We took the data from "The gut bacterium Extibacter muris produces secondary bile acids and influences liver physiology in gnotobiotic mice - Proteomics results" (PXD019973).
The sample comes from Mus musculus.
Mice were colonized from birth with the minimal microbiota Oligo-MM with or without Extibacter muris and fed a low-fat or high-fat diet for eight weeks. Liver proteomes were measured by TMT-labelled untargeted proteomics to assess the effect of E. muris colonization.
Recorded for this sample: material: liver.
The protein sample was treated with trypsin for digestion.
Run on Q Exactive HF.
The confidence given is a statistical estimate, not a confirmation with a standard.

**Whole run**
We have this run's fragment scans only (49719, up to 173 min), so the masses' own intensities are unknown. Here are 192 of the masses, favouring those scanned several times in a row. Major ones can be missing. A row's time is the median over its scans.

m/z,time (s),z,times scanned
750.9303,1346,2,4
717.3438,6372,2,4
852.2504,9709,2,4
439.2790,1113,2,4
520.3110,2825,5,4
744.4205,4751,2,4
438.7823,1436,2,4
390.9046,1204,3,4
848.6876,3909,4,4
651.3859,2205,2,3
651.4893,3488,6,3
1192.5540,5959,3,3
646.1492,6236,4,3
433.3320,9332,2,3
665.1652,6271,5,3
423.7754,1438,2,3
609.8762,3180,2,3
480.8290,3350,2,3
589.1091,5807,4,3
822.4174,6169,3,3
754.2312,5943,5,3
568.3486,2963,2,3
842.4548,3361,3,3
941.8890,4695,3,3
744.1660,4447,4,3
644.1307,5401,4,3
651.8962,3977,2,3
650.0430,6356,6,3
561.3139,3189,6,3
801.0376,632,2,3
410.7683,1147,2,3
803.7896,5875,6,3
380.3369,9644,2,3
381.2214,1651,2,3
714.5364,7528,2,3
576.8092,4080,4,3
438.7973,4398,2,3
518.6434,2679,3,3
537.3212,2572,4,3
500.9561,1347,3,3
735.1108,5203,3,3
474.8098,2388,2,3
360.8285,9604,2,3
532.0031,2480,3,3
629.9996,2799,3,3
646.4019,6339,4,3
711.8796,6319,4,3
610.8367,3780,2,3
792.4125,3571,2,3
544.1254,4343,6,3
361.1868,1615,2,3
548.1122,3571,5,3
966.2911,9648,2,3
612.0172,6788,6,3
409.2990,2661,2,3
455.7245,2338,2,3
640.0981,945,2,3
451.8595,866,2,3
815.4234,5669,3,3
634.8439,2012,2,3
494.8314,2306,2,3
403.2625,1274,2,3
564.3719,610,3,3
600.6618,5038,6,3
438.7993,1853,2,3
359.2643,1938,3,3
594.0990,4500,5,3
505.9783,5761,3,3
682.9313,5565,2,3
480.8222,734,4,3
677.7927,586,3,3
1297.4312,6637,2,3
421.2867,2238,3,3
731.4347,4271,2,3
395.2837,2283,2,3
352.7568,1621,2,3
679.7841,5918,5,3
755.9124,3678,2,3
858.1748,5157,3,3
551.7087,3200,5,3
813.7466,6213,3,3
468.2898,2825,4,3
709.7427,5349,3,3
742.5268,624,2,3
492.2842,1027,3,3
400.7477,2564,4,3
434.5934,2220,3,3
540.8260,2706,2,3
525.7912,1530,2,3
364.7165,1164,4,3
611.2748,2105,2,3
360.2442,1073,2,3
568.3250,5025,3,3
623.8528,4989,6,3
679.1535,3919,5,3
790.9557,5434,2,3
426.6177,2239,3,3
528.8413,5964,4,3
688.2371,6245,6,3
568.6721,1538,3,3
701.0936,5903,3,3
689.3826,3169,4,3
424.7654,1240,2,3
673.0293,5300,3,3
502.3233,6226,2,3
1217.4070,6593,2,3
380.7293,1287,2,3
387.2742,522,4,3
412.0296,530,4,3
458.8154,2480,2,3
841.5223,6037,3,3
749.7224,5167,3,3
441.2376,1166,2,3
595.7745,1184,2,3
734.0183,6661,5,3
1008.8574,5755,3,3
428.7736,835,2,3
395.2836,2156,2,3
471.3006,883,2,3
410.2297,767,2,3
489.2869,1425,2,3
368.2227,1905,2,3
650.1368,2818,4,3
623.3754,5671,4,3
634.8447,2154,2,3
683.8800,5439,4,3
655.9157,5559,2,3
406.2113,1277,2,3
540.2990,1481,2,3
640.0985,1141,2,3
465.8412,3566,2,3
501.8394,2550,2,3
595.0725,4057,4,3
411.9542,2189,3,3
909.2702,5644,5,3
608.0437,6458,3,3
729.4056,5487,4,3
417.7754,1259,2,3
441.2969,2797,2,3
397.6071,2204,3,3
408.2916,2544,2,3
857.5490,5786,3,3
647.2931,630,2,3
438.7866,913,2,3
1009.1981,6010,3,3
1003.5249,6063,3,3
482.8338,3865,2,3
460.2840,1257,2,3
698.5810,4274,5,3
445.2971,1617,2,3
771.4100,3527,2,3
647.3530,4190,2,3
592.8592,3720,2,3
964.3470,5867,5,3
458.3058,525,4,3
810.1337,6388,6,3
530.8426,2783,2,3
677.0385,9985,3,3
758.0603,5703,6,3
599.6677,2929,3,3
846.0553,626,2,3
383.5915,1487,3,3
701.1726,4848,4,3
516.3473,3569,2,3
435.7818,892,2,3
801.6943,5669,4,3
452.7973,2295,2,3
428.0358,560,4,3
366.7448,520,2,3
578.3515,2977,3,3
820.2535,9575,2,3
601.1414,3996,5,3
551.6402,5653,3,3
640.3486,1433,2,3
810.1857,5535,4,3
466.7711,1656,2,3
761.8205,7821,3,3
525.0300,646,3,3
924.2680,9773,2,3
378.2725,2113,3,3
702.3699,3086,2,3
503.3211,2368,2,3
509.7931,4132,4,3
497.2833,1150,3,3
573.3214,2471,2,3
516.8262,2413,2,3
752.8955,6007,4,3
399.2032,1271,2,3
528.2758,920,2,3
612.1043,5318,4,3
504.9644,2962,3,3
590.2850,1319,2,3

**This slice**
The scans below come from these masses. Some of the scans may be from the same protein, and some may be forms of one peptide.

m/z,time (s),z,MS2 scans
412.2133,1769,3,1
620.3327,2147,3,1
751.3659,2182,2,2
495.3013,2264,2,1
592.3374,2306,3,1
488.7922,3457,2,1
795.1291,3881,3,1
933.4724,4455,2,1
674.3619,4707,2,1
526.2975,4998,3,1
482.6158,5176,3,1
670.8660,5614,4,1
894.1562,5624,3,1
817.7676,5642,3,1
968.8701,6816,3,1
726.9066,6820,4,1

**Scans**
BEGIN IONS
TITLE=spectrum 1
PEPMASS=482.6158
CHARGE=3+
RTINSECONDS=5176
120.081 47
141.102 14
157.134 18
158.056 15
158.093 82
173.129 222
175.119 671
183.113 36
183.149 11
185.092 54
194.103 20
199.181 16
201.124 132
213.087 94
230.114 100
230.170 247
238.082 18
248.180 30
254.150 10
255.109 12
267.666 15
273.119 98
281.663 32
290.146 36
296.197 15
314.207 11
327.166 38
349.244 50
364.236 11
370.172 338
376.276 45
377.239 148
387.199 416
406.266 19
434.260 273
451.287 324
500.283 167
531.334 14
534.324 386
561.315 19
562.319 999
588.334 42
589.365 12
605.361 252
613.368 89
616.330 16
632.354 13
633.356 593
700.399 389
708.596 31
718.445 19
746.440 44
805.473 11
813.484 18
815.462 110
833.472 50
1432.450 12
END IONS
Fragment annotation:
- 175.119: y1+ +R
- 290.146: y2+ +D
- 387.199: y3+ +P
- 194.103: y3++
- 500.283: y4+ +L
- 613.368: y5+ +L
- 700.399: y6+ +S
- 813.484: y7+ +I
- 377.239: b1+ +(tmt)-F
- 434.260: b2+ +G
- 562.319: b3+ +Q
- 633.356: b4+ +A
- 746.440: b5+ +I
- 833.472: b6+ +S
- 158.093: y1-NH3+
- 273.119: y2-NH3+
- 370.172: y3-NH3+
- 616.330: b4-NH3+
- 815.462: b6-H2O+
- 349.244: a1+
- 406.266: a2+
- 534.324: a3+
- 605.361: a4+
- 718.445: a5+
- 805.473: a6+
- 173.129: IS-CO internal
- 183.113: IS-H2O internal
- 185.092: PD-CO internal
- 201.124: IS internal
- 213.087: PD internal
- 296.197: ISL-H2O internal
- 314.207: ISL internal
- 120.081: imm F
- 230.170: intact tag
Call: (tmt)-FGQAISLLPDR (confident)
From: Tetratricopeptide repeat protein 36 (Ttc36, Q8VBW8)

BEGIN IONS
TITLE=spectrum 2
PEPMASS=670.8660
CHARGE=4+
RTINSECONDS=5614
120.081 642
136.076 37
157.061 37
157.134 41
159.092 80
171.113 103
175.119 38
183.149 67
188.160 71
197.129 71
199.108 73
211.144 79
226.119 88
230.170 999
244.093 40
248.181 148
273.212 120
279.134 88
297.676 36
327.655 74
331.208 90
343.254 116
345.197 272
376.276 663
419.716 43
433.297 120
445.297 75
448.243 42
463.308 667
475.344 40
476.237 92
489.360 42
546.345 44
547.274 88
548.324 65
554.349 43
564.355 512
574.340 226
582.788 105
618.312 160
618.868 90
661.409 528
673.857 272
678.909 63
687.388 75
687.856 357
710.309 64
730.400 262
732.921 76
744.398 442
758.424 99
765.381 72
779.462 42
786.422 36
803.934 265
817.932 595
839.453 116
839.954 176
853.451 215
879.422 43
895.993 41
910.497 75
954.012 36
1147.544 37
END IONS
Fragment annotation:
- 376.276: y1+ +K(tmt)
- 463.308: y2+ +S
- 564.355: y3+ +T
- 661.409: y4+ +P
- 331.208: y4++
- 345.197: b1+ +(tmt)-D
- 476.237: b2+ +M
- 547.274: b3+ +A
- 618.312: b4+ +A
- 765.381: b5+ +F
- 879.422: b6+ +N
- 582.788: b8++ +ER
- 687.856: b10++ +PI
- 744.398: b11++ +I
- 817.932: b12++ +F
- 853.451: b13++ +A
- 445.297: y2-H2O+
- 546.345: y3-H2O+
- 758.424: y5-NH3+
- 1147.544: b8-NH3+
- 448.243: a2+
- 171.113: PT-CO internal
- 183.149: PI-CO internal
- 199.108: PT internal
- 211.144: PI internal
- 244.093: NE internal
- 120.081: imm F
- 230.170: intact tag
Call: (tmt)-DMAAFNERPIIFALSNPTSK(tmt) (confident)
From: NADP-dependent malic enzyme (Me1, P06801)

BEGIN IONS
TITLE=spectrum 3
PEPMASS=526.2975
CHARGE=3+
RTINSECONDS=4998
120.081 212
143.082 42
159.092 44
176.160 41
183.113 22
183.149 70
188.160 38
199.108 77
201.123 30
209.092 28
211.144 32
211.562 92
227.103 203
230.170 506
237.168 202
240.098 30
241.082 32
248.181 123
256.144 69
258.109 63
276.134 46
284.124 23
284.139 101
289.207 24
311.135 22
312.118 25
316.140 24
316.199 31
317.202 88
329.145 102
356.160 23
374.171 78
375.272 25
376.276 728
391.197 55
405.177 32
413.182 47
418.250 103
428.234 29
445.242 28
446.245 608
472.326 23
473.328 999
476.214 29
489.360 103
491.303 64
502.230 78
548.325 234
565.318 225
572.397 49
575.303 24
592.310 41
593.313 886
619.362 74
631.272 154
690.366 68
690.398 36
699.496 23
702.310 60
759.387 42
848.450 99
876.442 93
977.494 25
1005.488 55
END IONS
Fragment annotation:
- 376.276: y1+ +K(tmt)
- 473.328: y2+ +P
- 237.168: y2++
- 572.397: y3+ +V
- 317.202: b1+ +(tmt)-S
- 446.245: b2+ +E
- 593.313: b3+ +F
- 690.366: b4+ +P
- 876.442: b5+ +W
- 1005.488: b6+ +E
- 428.234: b2-H2O+
- 575.303: b3-H2O+
- 289.207: a1+
- 418.250: a2+
- 565.318: a3+
- 848.450: a5+
- 977.494: a6+
- 256.144: PW-CO internal
- 284.139: PW internal
- 356.160: EFP-H2O internal
- 374.171: EFP internal
- 413.182: PWE internal
- 120.081: imm F
- 159.092: imm W
- 230.170: intact tag
Call: (tmt)-SEFPWEVPK(tmt) (confident)
From: S-adenosylmethionine synthase isoform type-1 (Mat1a, Q91X83)

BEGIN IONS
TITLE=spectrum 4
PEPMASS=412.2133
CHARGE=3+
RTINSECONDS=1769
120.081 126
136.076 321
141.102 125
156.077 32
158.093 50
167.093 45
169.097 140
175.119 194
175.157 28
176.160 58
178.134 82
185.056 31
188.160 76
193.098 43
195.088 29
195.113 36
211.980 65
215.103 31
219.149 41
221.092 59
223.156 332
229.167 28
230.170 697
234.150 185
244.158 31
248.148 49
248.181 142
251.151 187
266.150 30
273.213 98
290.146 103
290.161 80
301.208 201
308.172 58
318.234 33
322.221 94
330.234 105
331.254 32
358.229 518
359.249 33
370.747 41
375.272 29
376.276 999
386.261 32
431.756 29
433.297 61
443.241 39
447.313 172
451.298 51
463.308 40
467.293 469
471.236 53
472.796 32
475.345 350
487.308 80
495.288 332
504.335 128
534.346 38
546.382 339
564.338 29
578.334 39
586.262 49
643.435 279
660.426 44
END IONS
Fragment annotation:
- 376.276: y1+ +K(tmt)
- 447.313: y2+ +A
- 534.346: y3+ +S
- 251.151: b2+ +HI
- 308.172: b3+ +G
- 471.236: b4+ +Y
- 586.262: b5+ +D
- 359.249: y1-NH3+
- 290.161: b3-H2O+
- 223.156: a2+
- 443.241: a4+
- 136.076: imm Y
- 230.170: intact tag
Call: HIGYDDSAK(tmt) (confident)
From: S-adenosylmethionine synthase isoform type-1 (Mat1a, Q91X83)

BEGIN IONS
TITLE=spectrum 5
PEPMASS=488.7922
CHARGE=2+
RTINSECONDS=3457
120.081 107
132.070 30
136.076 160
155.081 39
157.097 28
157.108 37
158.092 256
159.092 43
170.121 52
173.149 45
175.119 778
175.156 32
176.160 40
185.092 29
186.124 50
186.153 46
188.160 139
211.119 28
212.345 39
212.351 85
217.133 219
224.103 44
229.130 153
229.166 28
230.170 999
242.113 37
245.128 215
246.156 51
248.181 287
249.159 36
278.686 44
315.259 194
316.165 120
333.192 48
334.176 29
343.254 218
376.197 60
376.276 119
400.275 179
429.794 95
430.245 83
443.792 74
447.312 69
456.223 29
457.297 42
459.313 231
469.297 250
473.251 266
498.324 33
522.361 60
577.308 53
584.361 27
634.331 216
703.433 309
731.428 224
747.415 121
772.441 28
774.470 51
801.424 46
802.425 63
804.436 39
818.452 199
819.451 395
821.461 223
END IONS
Fragment annotation:
- 175.119: y1+ +R
- 246.156: y2+ +A
- 577.308: y5+ +SPF
- 634.331: y6+ +G
- 343.254: b1+ +(tmt)-L
- 400.275: b2+ +G
- 584.361: b4+ +SP
- 731.428: b5+ +F
- 157.108: y1-H2O+
- 158.092: y1-NH3+
- 229.130: y2-NH3+
- 376.197: y3-NH3+
- 473.251: y4-NH3+
- 469.297: b3-H2O+
- 315.259: a1+
- 459.313: a3+
- 703.433: a5+
- 224.103: GSP-H2O internal
- 242.113: GSP internal
- 316.165: PFA internal
- 120.081: imm F
- 230.170: intact tag
Call: (tmt)-LGSPFAR (fairly confident)
From: Tetratricopeptide repeat protein 36 (Ttc36, Q8VBW8)

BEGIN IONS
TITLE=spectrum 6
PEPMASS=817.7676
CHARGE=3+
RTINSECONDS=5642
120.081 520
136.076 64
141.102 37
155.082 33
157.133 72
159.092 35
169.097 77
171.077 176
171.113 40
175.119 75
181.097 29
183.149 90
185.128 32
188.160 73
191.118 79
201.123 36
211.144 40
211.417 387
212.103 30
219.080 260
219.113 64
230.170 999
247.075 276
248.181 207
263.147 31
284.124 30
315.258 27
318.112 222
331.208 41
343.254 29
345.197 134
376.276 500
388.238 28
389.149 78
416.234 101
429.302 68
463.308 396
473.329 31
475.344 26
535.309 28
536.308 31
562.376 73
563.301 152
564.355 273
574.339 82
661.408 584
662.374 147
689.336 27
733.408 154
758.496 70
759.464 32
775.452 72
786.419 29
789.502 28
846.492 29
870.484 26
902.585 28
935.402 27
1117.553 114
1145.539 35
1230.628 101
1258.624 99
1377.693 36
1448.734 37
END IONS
Relative to scan 2, the neutral mass is about 229.15 Da lighter. Shared peaks include that scan's y1+, y2+, y3+, y4+ and y4++. Shifted by that mass: scan 2's b3+ to 318.112, b4+ to 389.149.
Fragment annotation:
- 376.276: y1+ +K(tmt)
- 463.308: y2+ +S
- 564.355: y3+ +T
- 661.408: y4+ +P
- 331.208: y4++
- 775.452: y5+ +N
- 247.075: b2+ +DM
- 318.112: b3+ +A
- 389.149: b4+ +A
- 935.402: b8+
- 1145.539: b10+ +PI
- 1258.624: b11+ +I
- 219.080: a2+
- 1117.553: a10+
- 1230.628: a11+
- 157.133: AL-CO internal
- 183.149: PI-CO internal
- 185.128: AL internal
- 191.118: AF-CO internal
- 201.123: LS internal
- 211.144: PI internal
- 212.103: NP internal
- 219.113: AF internal
- 120.081: imm F
- 230.170: intact tag
Call: DMAAFNERPIIFALSNPTSK(tmt) (confident)
From: NADP-dependent malic enzyme (Me1, P06801)

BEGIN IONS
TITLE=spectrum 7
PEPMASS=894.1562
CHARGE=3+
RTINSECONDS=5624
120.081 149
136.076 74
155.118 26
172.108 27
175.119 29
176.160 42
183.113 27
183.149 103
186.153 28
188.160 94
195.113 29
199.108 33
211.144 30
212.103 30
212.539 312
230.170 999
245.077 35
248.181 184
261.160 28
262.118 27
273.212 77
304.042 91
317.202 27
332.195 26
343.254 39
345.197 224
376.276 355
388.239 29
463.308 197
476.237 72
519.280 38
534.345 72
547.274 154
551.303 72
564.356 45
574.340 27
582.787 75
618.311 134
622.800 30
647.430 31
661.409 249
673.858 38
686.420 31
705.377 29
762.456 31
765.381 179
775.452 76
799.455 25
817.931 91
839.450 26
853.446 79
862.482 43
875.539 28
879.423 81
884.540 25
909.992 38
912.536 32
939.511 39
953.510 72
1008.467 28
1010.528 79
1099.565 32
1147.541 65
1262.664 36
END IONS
Same neutral mass as scan 2, at another charge and at about the same time. The peaks in common include that scan's b6+, b8++, b12++, b13++, y1+, y2+, y3+ and y4+.
Fragment annotation:
- 376.276: y1+ +K(tmt)
- 463.308: y2+ +S
- 564.356: y3+ +T
- 661.409: y4+ +P
- 775.452: y5+ +N
- 862.482: y6+ +S
- 345.197: b1+ +(tmt)-D
- 476.237: b2+ +M
- 547.274: b3+ +A
- 618.311: b4+ +A
- 765.381: b5+ +F
- 879.423: b6+ +N
- 1008.467: b7+ +E
- 582.787: b8++ +R
- 817.931: b12++
- 853.446: b13++ +A
- 909.992: b14++ +L
- 953.510: b15++ +S
- 1010.528: b16++ +N
- 1147.541: b8-NH3+
- 622.800: b9-NH3++
- 317.202: a1+
- 519.280: a3+
- 183.149: PI-CO internal
- 199.108: PT internal
- 211.144: PI internal
- 212.103: NP internal
- 261.160: IF internal
- 262.118: FN internal
- 332.195: IFA internal
- 120.081: imm F
- 230.170: intact tag
Call: (tmt)-DMAAFNERPIIFALSNPTSK(tmt) (confident)
From: NADP-dependent malic enzyme (Me1, P06801)

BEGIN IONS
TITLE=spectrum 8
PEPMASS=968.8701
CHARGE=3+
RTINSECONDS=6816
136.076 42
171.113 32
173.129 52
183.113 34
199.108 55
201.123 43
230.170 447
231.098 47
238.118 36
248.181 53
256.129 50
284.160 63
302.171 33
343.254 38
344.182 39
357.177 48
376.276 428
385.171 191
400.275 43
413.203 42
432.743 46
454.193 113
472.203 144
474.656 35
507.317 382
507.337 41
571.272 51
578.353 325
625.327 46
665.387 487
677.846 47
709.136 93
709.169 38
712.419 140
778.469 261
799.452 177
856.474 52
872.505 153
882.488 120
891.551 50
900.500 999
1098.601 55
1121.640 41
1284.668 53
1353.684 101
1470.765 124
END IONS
Fragment annotation:
- 376.276: y1+ +K(tmt)
- 507.317: y2+ +M
- 578.353: y3+ +A
- 665.387: y4+ +S
- 778.469: y5+ +I
- 891.551: y6+ +L
- 1121.640: y8+ +TE
- 343.254: b1+ +(tmt)-L
- 400.275: b2+ +G
- 712.419: b5+ +PSQ
- 799.452: b6+ +S
- 900.500: b7+ +T
- 1098.601: b9+ +PT
- 1284.668: b11+ +GE
- 1470.765: b13+ +SV
- 882.488: b7-H2O+
- 1353.684: b12-H2O+
- 872.505: a7+
- 171.113: TP-CO internal
- 173.129: IS-CO internal
- 183.113: IS-H2O internal
- 199.108: TP internal
- 201.123: IS internal
- 231.098: TE internal
- 238.118: PTG-H2O internal
- 256.129: PTG internal
- 284.160: SIT-H2O internal
- 302.171: SIT internal
- 344.182: ITE internal
- 357.177: TPTG internal
- 385.171: PTGE internal
- 472.203: PTGES internal
- 571.272: PTGESV internal
- 230.170: intact tag
Call: (tmt)-LGPSQSTPTGESVISITELISAMK(tmt) (confident)
From: Mitochondrial proton/calcium exchanger protein (Letm1, Q9Z2I0)

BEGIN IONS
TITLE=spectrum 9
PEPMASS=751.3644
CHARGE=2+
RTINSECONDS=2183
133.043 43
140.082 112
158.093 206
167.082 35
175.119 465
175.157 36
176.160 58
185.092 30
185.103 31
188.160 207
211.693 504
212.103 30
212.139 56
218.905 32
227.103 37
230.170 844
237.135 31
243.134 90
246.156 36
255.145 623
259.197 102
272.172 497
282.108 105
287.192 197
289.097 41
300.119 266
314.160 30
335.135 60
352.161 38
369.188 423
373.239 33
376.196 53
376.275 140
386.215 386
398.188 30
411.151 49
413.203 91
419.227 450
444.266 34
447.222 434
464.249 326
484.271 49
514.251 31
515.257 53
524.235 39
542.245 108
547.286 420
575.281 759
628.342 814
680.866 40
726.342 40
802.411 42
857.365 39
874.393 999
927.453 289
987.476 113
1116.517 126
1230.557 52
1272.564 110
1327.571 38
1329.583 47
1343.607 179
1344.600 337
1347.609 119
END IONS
Fragment annotation:
- 175.119: y1+ +R
- 272.172: y2+ +P
- 386.215: y3+ +N
- 515.257: y4+ +E
- 628.342: y5+ +I
- 927.453: y8+ +PSD
- 287.192: b1+ +(tmt)-G
- 447.222: b2+ +C(cam)
- 575.281: b3+ +Q
- 874.393: b6+ +PSD
- 987.476: b7+ +I
- 1116.517: b8+ +E
- 1230.557: b9+ +N
- 158.093: y1-NH3+
- 255.145: y2-NH3+
- 369.188: y3-NH3+
- 726.342: y6-NH3+
- 857.365: b6-NH3+
- 259.197: a1+
- 419.227: a2+
- 547.286: a3+
- 167.082: PS-H2O internal
- 185.092: PS internal
- 212.103: NP internal
- 243.134: IE internal
- 282.108: PSD-H2O internal
- 289.097: C(cam)Q internal
- 300.119: PSD internal
- 413.203: PSDI internal
- 542.245: PSDIE internal
- 133.043: imm C(cam)
- 230.170: intact tag
Call: (tmt)-GC(cam)QPSDIENPR (confident)
From: Integrin beta-1 (Itgb1, P09055)

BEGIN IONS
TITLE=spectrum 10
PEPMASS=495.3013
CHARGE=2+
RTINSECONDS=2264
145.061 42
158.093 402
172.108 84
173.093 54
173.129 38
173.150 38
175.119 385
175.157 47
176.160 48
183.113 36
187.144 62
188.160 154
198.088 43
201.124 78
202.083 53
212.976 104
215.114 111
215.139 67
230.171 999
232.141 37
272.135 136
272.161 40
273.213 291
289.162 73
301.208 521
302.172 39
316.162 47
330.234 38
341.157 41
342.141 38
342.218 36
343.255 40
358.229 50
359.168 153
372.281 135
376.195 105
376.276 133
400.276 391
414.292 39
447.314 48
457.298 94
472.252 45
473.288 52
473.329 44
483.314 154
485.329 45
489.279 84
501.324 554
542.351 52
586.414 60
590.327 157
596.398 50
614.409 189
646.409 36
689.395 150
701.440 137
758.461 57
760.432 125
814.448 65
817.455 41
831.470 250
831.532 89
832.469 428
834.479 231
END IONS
Fragment annotation:
- 175.119: y1+ +R
- 232.141: y2+ +G
- 289.162: y3+ +G
- 376.195: y4+ +S
- 489.279: y5+ +L
- 590.327: y6+ +T
- 689.395: y7+ +V
- 301.208: b1+ +(tmt)-A
- 400.276: b2+ +V
- 501.324: b3+ +T
- 614.409: b4+ +L
- 701.440: b5+ +S
- 758.461: b6+ +G
- 158.093: y1-NH3+
- 215.114: y2-NH3+
- 272.135: y3-NH3+
- 359.168: y4-NH3+
- 472.252: y5-NH3+
- 483.314: b3-H2O+
- 596.398: b4-H2O+
- 273.213: a1+
- 372.281: a2+
- 473.329: a3+
- 586.414: a4+
- 145.061: SG internal
- 173.129: VT-CO internal
- 183.113: VT-H2O internal
- 187.144: TL-CO internal
- 201.124: VT internal
- 202.083: SGG internal
- 215.139: TL internal
- 302.172: TLS internal
- 230.171: intact tag
Call: (tmt)-AVTLSGGR (confident)
From: Tetratricopeptide repeat protein 36 (Ttc36, Q8VBW8)

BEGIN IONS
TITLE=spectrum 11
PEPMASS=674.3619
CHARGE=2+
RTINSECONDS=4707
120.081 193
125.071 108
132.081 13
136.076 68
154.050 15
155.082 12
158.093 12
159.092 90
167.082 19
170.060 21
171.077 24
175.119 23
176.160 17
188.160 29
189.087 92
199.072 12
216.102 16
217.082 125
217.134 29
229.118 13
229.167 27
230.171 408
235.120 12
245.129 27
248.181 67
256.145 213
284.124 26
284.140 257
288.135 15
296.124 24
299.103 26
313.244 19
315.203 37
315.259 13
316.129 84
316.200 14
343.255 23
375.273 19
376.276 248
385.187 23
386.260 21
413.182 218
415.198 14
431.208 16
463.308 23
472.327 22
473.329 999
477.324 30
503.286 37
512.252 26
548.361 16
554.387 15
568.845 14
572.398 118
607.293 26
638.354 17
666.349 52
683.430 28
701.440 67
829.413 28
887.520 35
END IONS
Compared with scan 3, the neutral mass is about 229.16 Da lighter. The peaks in common include scan 3's y1+, y2+ and y3+. Moved by the same mass: scan 3's b2+ to 217.082.
Fragment annotation:
- 376.276: y1+ +K(tmt)
- 473.329: y2+ +P
- 572.398: y3+ +V
- 701.440: y4+ +E
- 887.520: y5+ +W
- 217.082: b2+ +SE
- 554.387: y3-H2O+
- 683.430: y4-H2O+
- 199.072: b2-H2O+
- 189.087: a2+
- 217.134: FP-CO internal
- 229.118: EV internal
- 245.129: FP internal
- 256.145: PW-CO internal
- 284.140: PW internal
- 288.135: WE-CO internal
- 316.129: WE internal
- 413.182: PWE internal
- 415.198: WEV internal
- 431.208: FPW internal
- 512.252: PWEV internal
- 120.081: imm F
- 159.092: imm W
- 230.171: intact tag
Call: SEFPWEVPK(tmt) (confident)
From: S-adenosylmethionine synthase isoform type-1 (Mat1a, Q91X83)

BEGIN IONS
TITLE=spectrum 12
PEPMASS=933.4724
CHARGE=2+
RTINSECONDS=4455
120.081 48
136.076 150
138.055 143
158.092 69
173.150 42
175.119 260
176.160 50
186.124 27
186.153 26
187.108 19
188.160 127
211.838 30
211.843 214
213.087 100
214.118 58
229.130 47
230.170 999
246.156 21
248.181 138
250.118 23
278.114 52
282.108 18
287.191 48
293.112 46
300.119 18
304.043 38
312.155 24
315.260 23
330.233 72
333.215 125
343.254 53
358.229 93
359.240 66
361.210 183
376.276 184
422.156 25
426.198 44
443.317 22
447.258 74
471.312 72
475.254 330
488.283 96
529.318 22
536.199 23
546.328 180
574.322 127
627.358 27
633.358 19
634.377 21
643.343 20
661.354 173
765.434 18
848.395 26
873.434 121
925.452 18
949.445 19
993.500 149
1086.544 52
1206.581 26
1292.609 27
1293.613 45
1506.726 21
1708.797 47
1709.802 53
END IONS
Fragment annotation:
- 175.119: y1+ +R
- 246.156: y2+ +A
- 359.240: y3+ +L
- 488.283: y4+ +E
- 993.500: y8+
- 1292.609: y11+ +SPD
- 361.210: b1+ +(tmt)-M
- 475.254: b2+ +N
- 574.322: b3+ +V
- 661.354: b4+ +S
- 873.434: b6+ +PD
- 1086.544: b8+ +VN
- 158.092: y1-NH3+
- 229.130: y2-NH3+
- 643.343: b4-H2O+
- 333.215: a1+
- 447.258: a2+
- 546.328: a3+
- 633.358: a4+
- 186.124: NV-CO internal
- 187.108: VS internal
- 213.087: PD internal
- 214.118: NV internal
- 250.118: NY-CO internal
- 278.114: NY internal
- 282.108: SPD-H2O internal
- 293.112: YE internal
- 300.119: SPD internal
- 312.155: PDV internal
- 422.156: YEE internal
- 426.198: PDVN internal
- 536.199: NYEE internal
- 136.076: imm Y
- 230.170: intact tag
Call: (tmt)-MNVSPDVNYEELAR (fairly confident)
From: 26S proteasome regulatory subunit 6A (Psmc3, O88685)

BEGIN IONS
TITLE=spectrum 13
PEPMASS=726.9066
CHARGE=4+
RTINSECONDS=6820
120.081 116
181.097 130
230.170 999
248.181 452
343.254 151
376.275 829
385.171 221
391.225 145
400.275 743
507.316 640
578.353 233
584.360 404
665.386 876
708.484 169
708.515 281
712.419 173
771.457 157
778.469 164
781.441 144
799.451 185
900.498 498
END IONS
Same neutral mass as scan 8, in a different charge state and at about the same time. Recurring here: scan 8's b5+, b6+, b7+, y1+, y2+, y3+, y4+ and y5+.
Fragment annotation:
- 376.275: y1+ +K(tmt)
- 507.316: y2+ +M
- 578.353: y3+ +A
- 665.386: y4+ +S
- 778.469: y5+ +I
- 343.254: b1+ +(tmt)-L
- 400.275: b2+ +G
- 584.360: b4+ +PS
- 712.419: b5+ +Q
- 799.451: b6+ +S
- 900.498: b7+ +T
- 781.441: b6-H2O+
- 771.457: a6+
- 385.171: PTGE internal
- 230.170: intact tag
Call: (tmt)-LGPSQSTPTGESVISITELISAMK(tmt) (fairly confident)
From: Mitochondrial proton/calcium exchanger protein (Letm1, Q9Z2I0)

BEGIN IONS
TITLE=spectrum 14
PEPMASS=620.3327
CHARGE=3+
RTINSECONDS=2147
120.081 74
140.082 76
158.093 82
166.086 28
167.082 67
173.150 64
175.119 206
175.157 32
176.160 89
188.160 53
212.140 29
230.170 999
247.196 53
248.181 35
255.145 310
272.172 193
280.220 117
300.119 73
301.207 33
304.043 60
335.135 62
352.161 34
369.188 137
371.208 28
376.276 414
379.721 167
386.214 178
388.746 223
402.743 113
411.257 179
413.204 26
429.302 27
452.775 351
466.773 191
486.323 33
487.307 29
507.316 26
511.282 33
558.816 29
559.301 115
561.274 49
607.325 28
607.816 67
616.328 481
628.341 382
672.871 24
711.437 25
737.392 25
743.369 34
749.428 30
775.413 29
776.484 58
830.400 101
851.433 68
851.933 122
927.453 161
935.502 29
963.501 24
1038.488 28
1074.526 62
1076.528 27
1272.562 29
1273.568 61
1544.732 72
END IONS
Compared with scan 9, this peptide measures about 357.26 Da heavier. Recurring here: that scan's y1+, y2+, y3+, y5+ and y8+.
Fragment annotation:
- 175.119: y1+ +R
- 272.172: y2+ +P
- 386.214: y3+ +N
- 628.341: y5+ +IE
- 743.369: y6+ +D
- 830.400: y7+ +S
- 927.453: y8+ +P
- 1272.562: y11+ +GC(cam)Q
- 402.743: b3++ +(tmt)-K(tmt)GC(cam)
- 466.773: b4++ +Q
- 558.816: b6++ +PS
- 616.328: b7++ +D
- 672.871: b8++ +I
- 737.392: b9++ +E
- 158.093: y1-NH3+
- 255.145: y2-NH3+
- 369.188: y3-NH3+
- 1038.488: y9-NH3+
- 607.325: b7-H2O++
- 607.816: b7-NH3++
- 776.484: a3+
- 300.119: PSD internal
- 413.204: PSDI internal
- 230.170: intact tag
Call: (tmt)-K(tmt)GC(cam)QPSDIENPR (confident)
From: Integrin beta-1 (Itgb1, P09055)

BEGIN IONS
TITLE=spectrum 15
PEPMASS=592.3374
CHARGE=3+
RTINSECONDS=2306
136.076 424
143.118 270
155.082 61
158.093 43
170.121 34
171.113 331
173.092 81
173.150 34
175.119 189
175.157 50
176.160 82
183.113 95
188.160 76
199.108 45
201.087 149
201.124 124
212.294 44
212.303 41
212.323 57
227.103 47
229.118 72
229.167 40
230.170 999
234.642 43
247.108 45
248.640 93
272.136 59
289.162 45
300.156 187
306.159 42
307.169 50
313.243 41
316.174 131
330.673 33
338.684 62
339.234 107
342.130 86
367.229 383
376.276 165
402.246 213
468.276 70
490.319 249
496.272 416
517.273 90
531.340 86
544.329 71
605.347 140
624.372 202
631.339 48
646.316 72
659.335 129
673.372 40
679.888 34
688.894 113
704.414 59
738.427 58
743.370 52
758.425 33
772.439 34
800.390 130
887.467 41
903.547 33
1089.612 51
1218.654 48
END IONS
Fragment annotation:
- 376.276: y1+ +K(tmt)
- 490.319: y2+ +N
- 605.347: y3+ +D
- 704.414: y4+ +V
- 531.340: y5++ +K(tmt)
- 624.372: y7++ +GE
- 688.894: y8++ +E
- 738.427: y9++ +V
- 171.113: b2+ +VA
- 300.156: b3+ +E
- 679.888: y8-H2O++
- 143.118: a2+
- 544.329: GEK(tmt) internal
- 673.372: EGEK(tmt) internal
- 230.170: intact tag
Call: VAEVEGEK(tmt)VDNK(tmt) (confident)
From: Mitochondrial proton/calcium exchanger protein (Letm1, Q9Z2I0)

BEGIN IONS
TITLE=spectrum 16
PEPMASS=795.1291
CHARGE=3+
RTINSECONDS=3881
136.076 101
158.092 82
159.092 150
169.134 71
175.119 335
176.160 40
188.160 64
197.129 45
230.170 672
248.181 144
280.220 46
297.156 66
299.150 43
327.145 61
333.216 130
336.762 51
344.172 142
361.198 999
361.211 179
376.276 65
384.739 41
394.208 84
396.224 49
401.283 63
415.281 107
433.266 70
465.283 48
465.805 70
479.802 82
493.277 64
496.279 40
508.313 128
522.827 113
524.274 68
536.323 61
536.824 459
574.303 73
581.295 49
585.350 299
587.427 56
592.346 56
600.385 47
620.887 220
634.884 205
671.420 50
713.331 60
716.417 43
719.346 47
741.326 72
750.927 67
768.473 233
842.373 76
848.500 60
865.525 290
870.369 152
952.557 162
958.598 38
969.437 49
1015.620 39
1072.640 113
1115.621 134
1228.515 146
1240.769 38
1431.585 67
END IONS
Fragment annotation:
- 175.119: y1+ +R
- 600.385: y5+
- 671.420: y6+ +A
- 768.473: y7+ +P
- 384.739: y7++
- 865.525: y8+ +P
- 433.266: y8++
- 952.557: y9+ +S
- 1115.621: y10+ +Y
- 587.427: b1+ +(tmt)-K(tmt)
- 415.281: b3++ +LE
- 958.598: b4+ +E
- 479.802: b4++
- 1015.620: b5+ +G
- 508.313: b5++
- 1072.640: b6+ +G
- 536.824: b6++
- 585.350: b7++ +P
- 634.884: b8++ +V
- 716.417: b9++ +Y
- 158.092: y1-NH3+
- 848.500: y8-NH3+
- 750.927: b10-H2O++
- 169.134: PV-CO internal
- 197.129: PV internal
- 297.156: PAQ internal
- 394.208: PPAQ internal
- 396.224: PAQV internal
- 493.277: PPAQV internal
- 592.346: PPAQVV internal
- 136.076: imm Y
- 230.170: intact tag
Call: (tmt)-K(tmt)LEEGGPVYSPPAQVVVR (confident)
From: Mitochondrial proton/calcium exchanger protein (Letm1, Q9Z2I0)

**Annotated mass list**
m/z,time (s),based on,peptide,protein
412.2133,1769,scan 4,HIGYDDSAK(tmt),Mat1a
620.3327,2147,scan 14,(tmt)-K(tmt)GC(cam)QPSDIENPR,Itgb1
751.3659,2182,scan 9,(tmt)-GC(cam)QPSDIENPR,Itgb1
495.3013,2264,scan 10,(tmt)-AVTLSGGR,Ttc36
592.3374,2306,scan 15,VAEVEGEK(tmt)VDNK(tmt),Letm1
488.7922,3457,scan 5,(tmt)-LGSPFAR,Ttc36
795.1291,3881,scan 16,(tmt)-K(tmt)LEEGGPVYSPPAQVVVR,Letm1
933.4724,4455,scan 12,(tmt)-MNVSPDVNYEELAR,Psmc3
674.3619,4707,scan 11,SEFPWEVPK(tmt),Mat1a
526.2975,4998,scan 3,(tmt)-SEFPWEVPK(tmt),Mat1a
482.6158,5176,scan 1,(tmt)-FGQAISLLPDR,Ttc36
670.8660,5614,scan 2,(tmt)-DMAAFNERPIIFALSNPTSK(tmt),Me1
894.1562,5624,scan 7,(tmt)-DMAAFNERPIIFALSNPTSK(tmt),Me1
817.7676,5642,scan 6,DMAAFNERPIIFALSNPTSK(tmt),Me1
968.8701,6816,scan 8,(tmt)-LGPSQSTPTGESVISITELISAMK(tmt),Letm1
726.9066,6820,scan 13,(tmt)-LGPSQSTPTGESVISITELISAMK(tmt),Letm1

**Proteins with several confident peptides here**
- Scans 1, 5 and 10: 3 peptides of Tetratricopeptide repeat protein 36 (Ttc36, Q8VBW8). These scans cover residues 71-81, 108-115 and 149-155 of its 186 residues.
- Scans 3, 4 and 11: 2 peptides of S-adenosylmethionine synthase isoform type-1 (Mat1a, Q91X83). These scans cover residues 90-98 and 384-392 of its 396 residues.
- Scans 8, 13, 15 and 16: 3 peptides of Mitochondrial proton/calcium exchanger protein (Letm1, Q9Z2I0). These scans cover residues 132-149, 451-462 and 634-657 of its 738 residues.
- Scans 9 and 14: 2 peptides of Integrin beta-1 (Itgb1, P09055). These scans cover residues 73-84 of its 798 residues.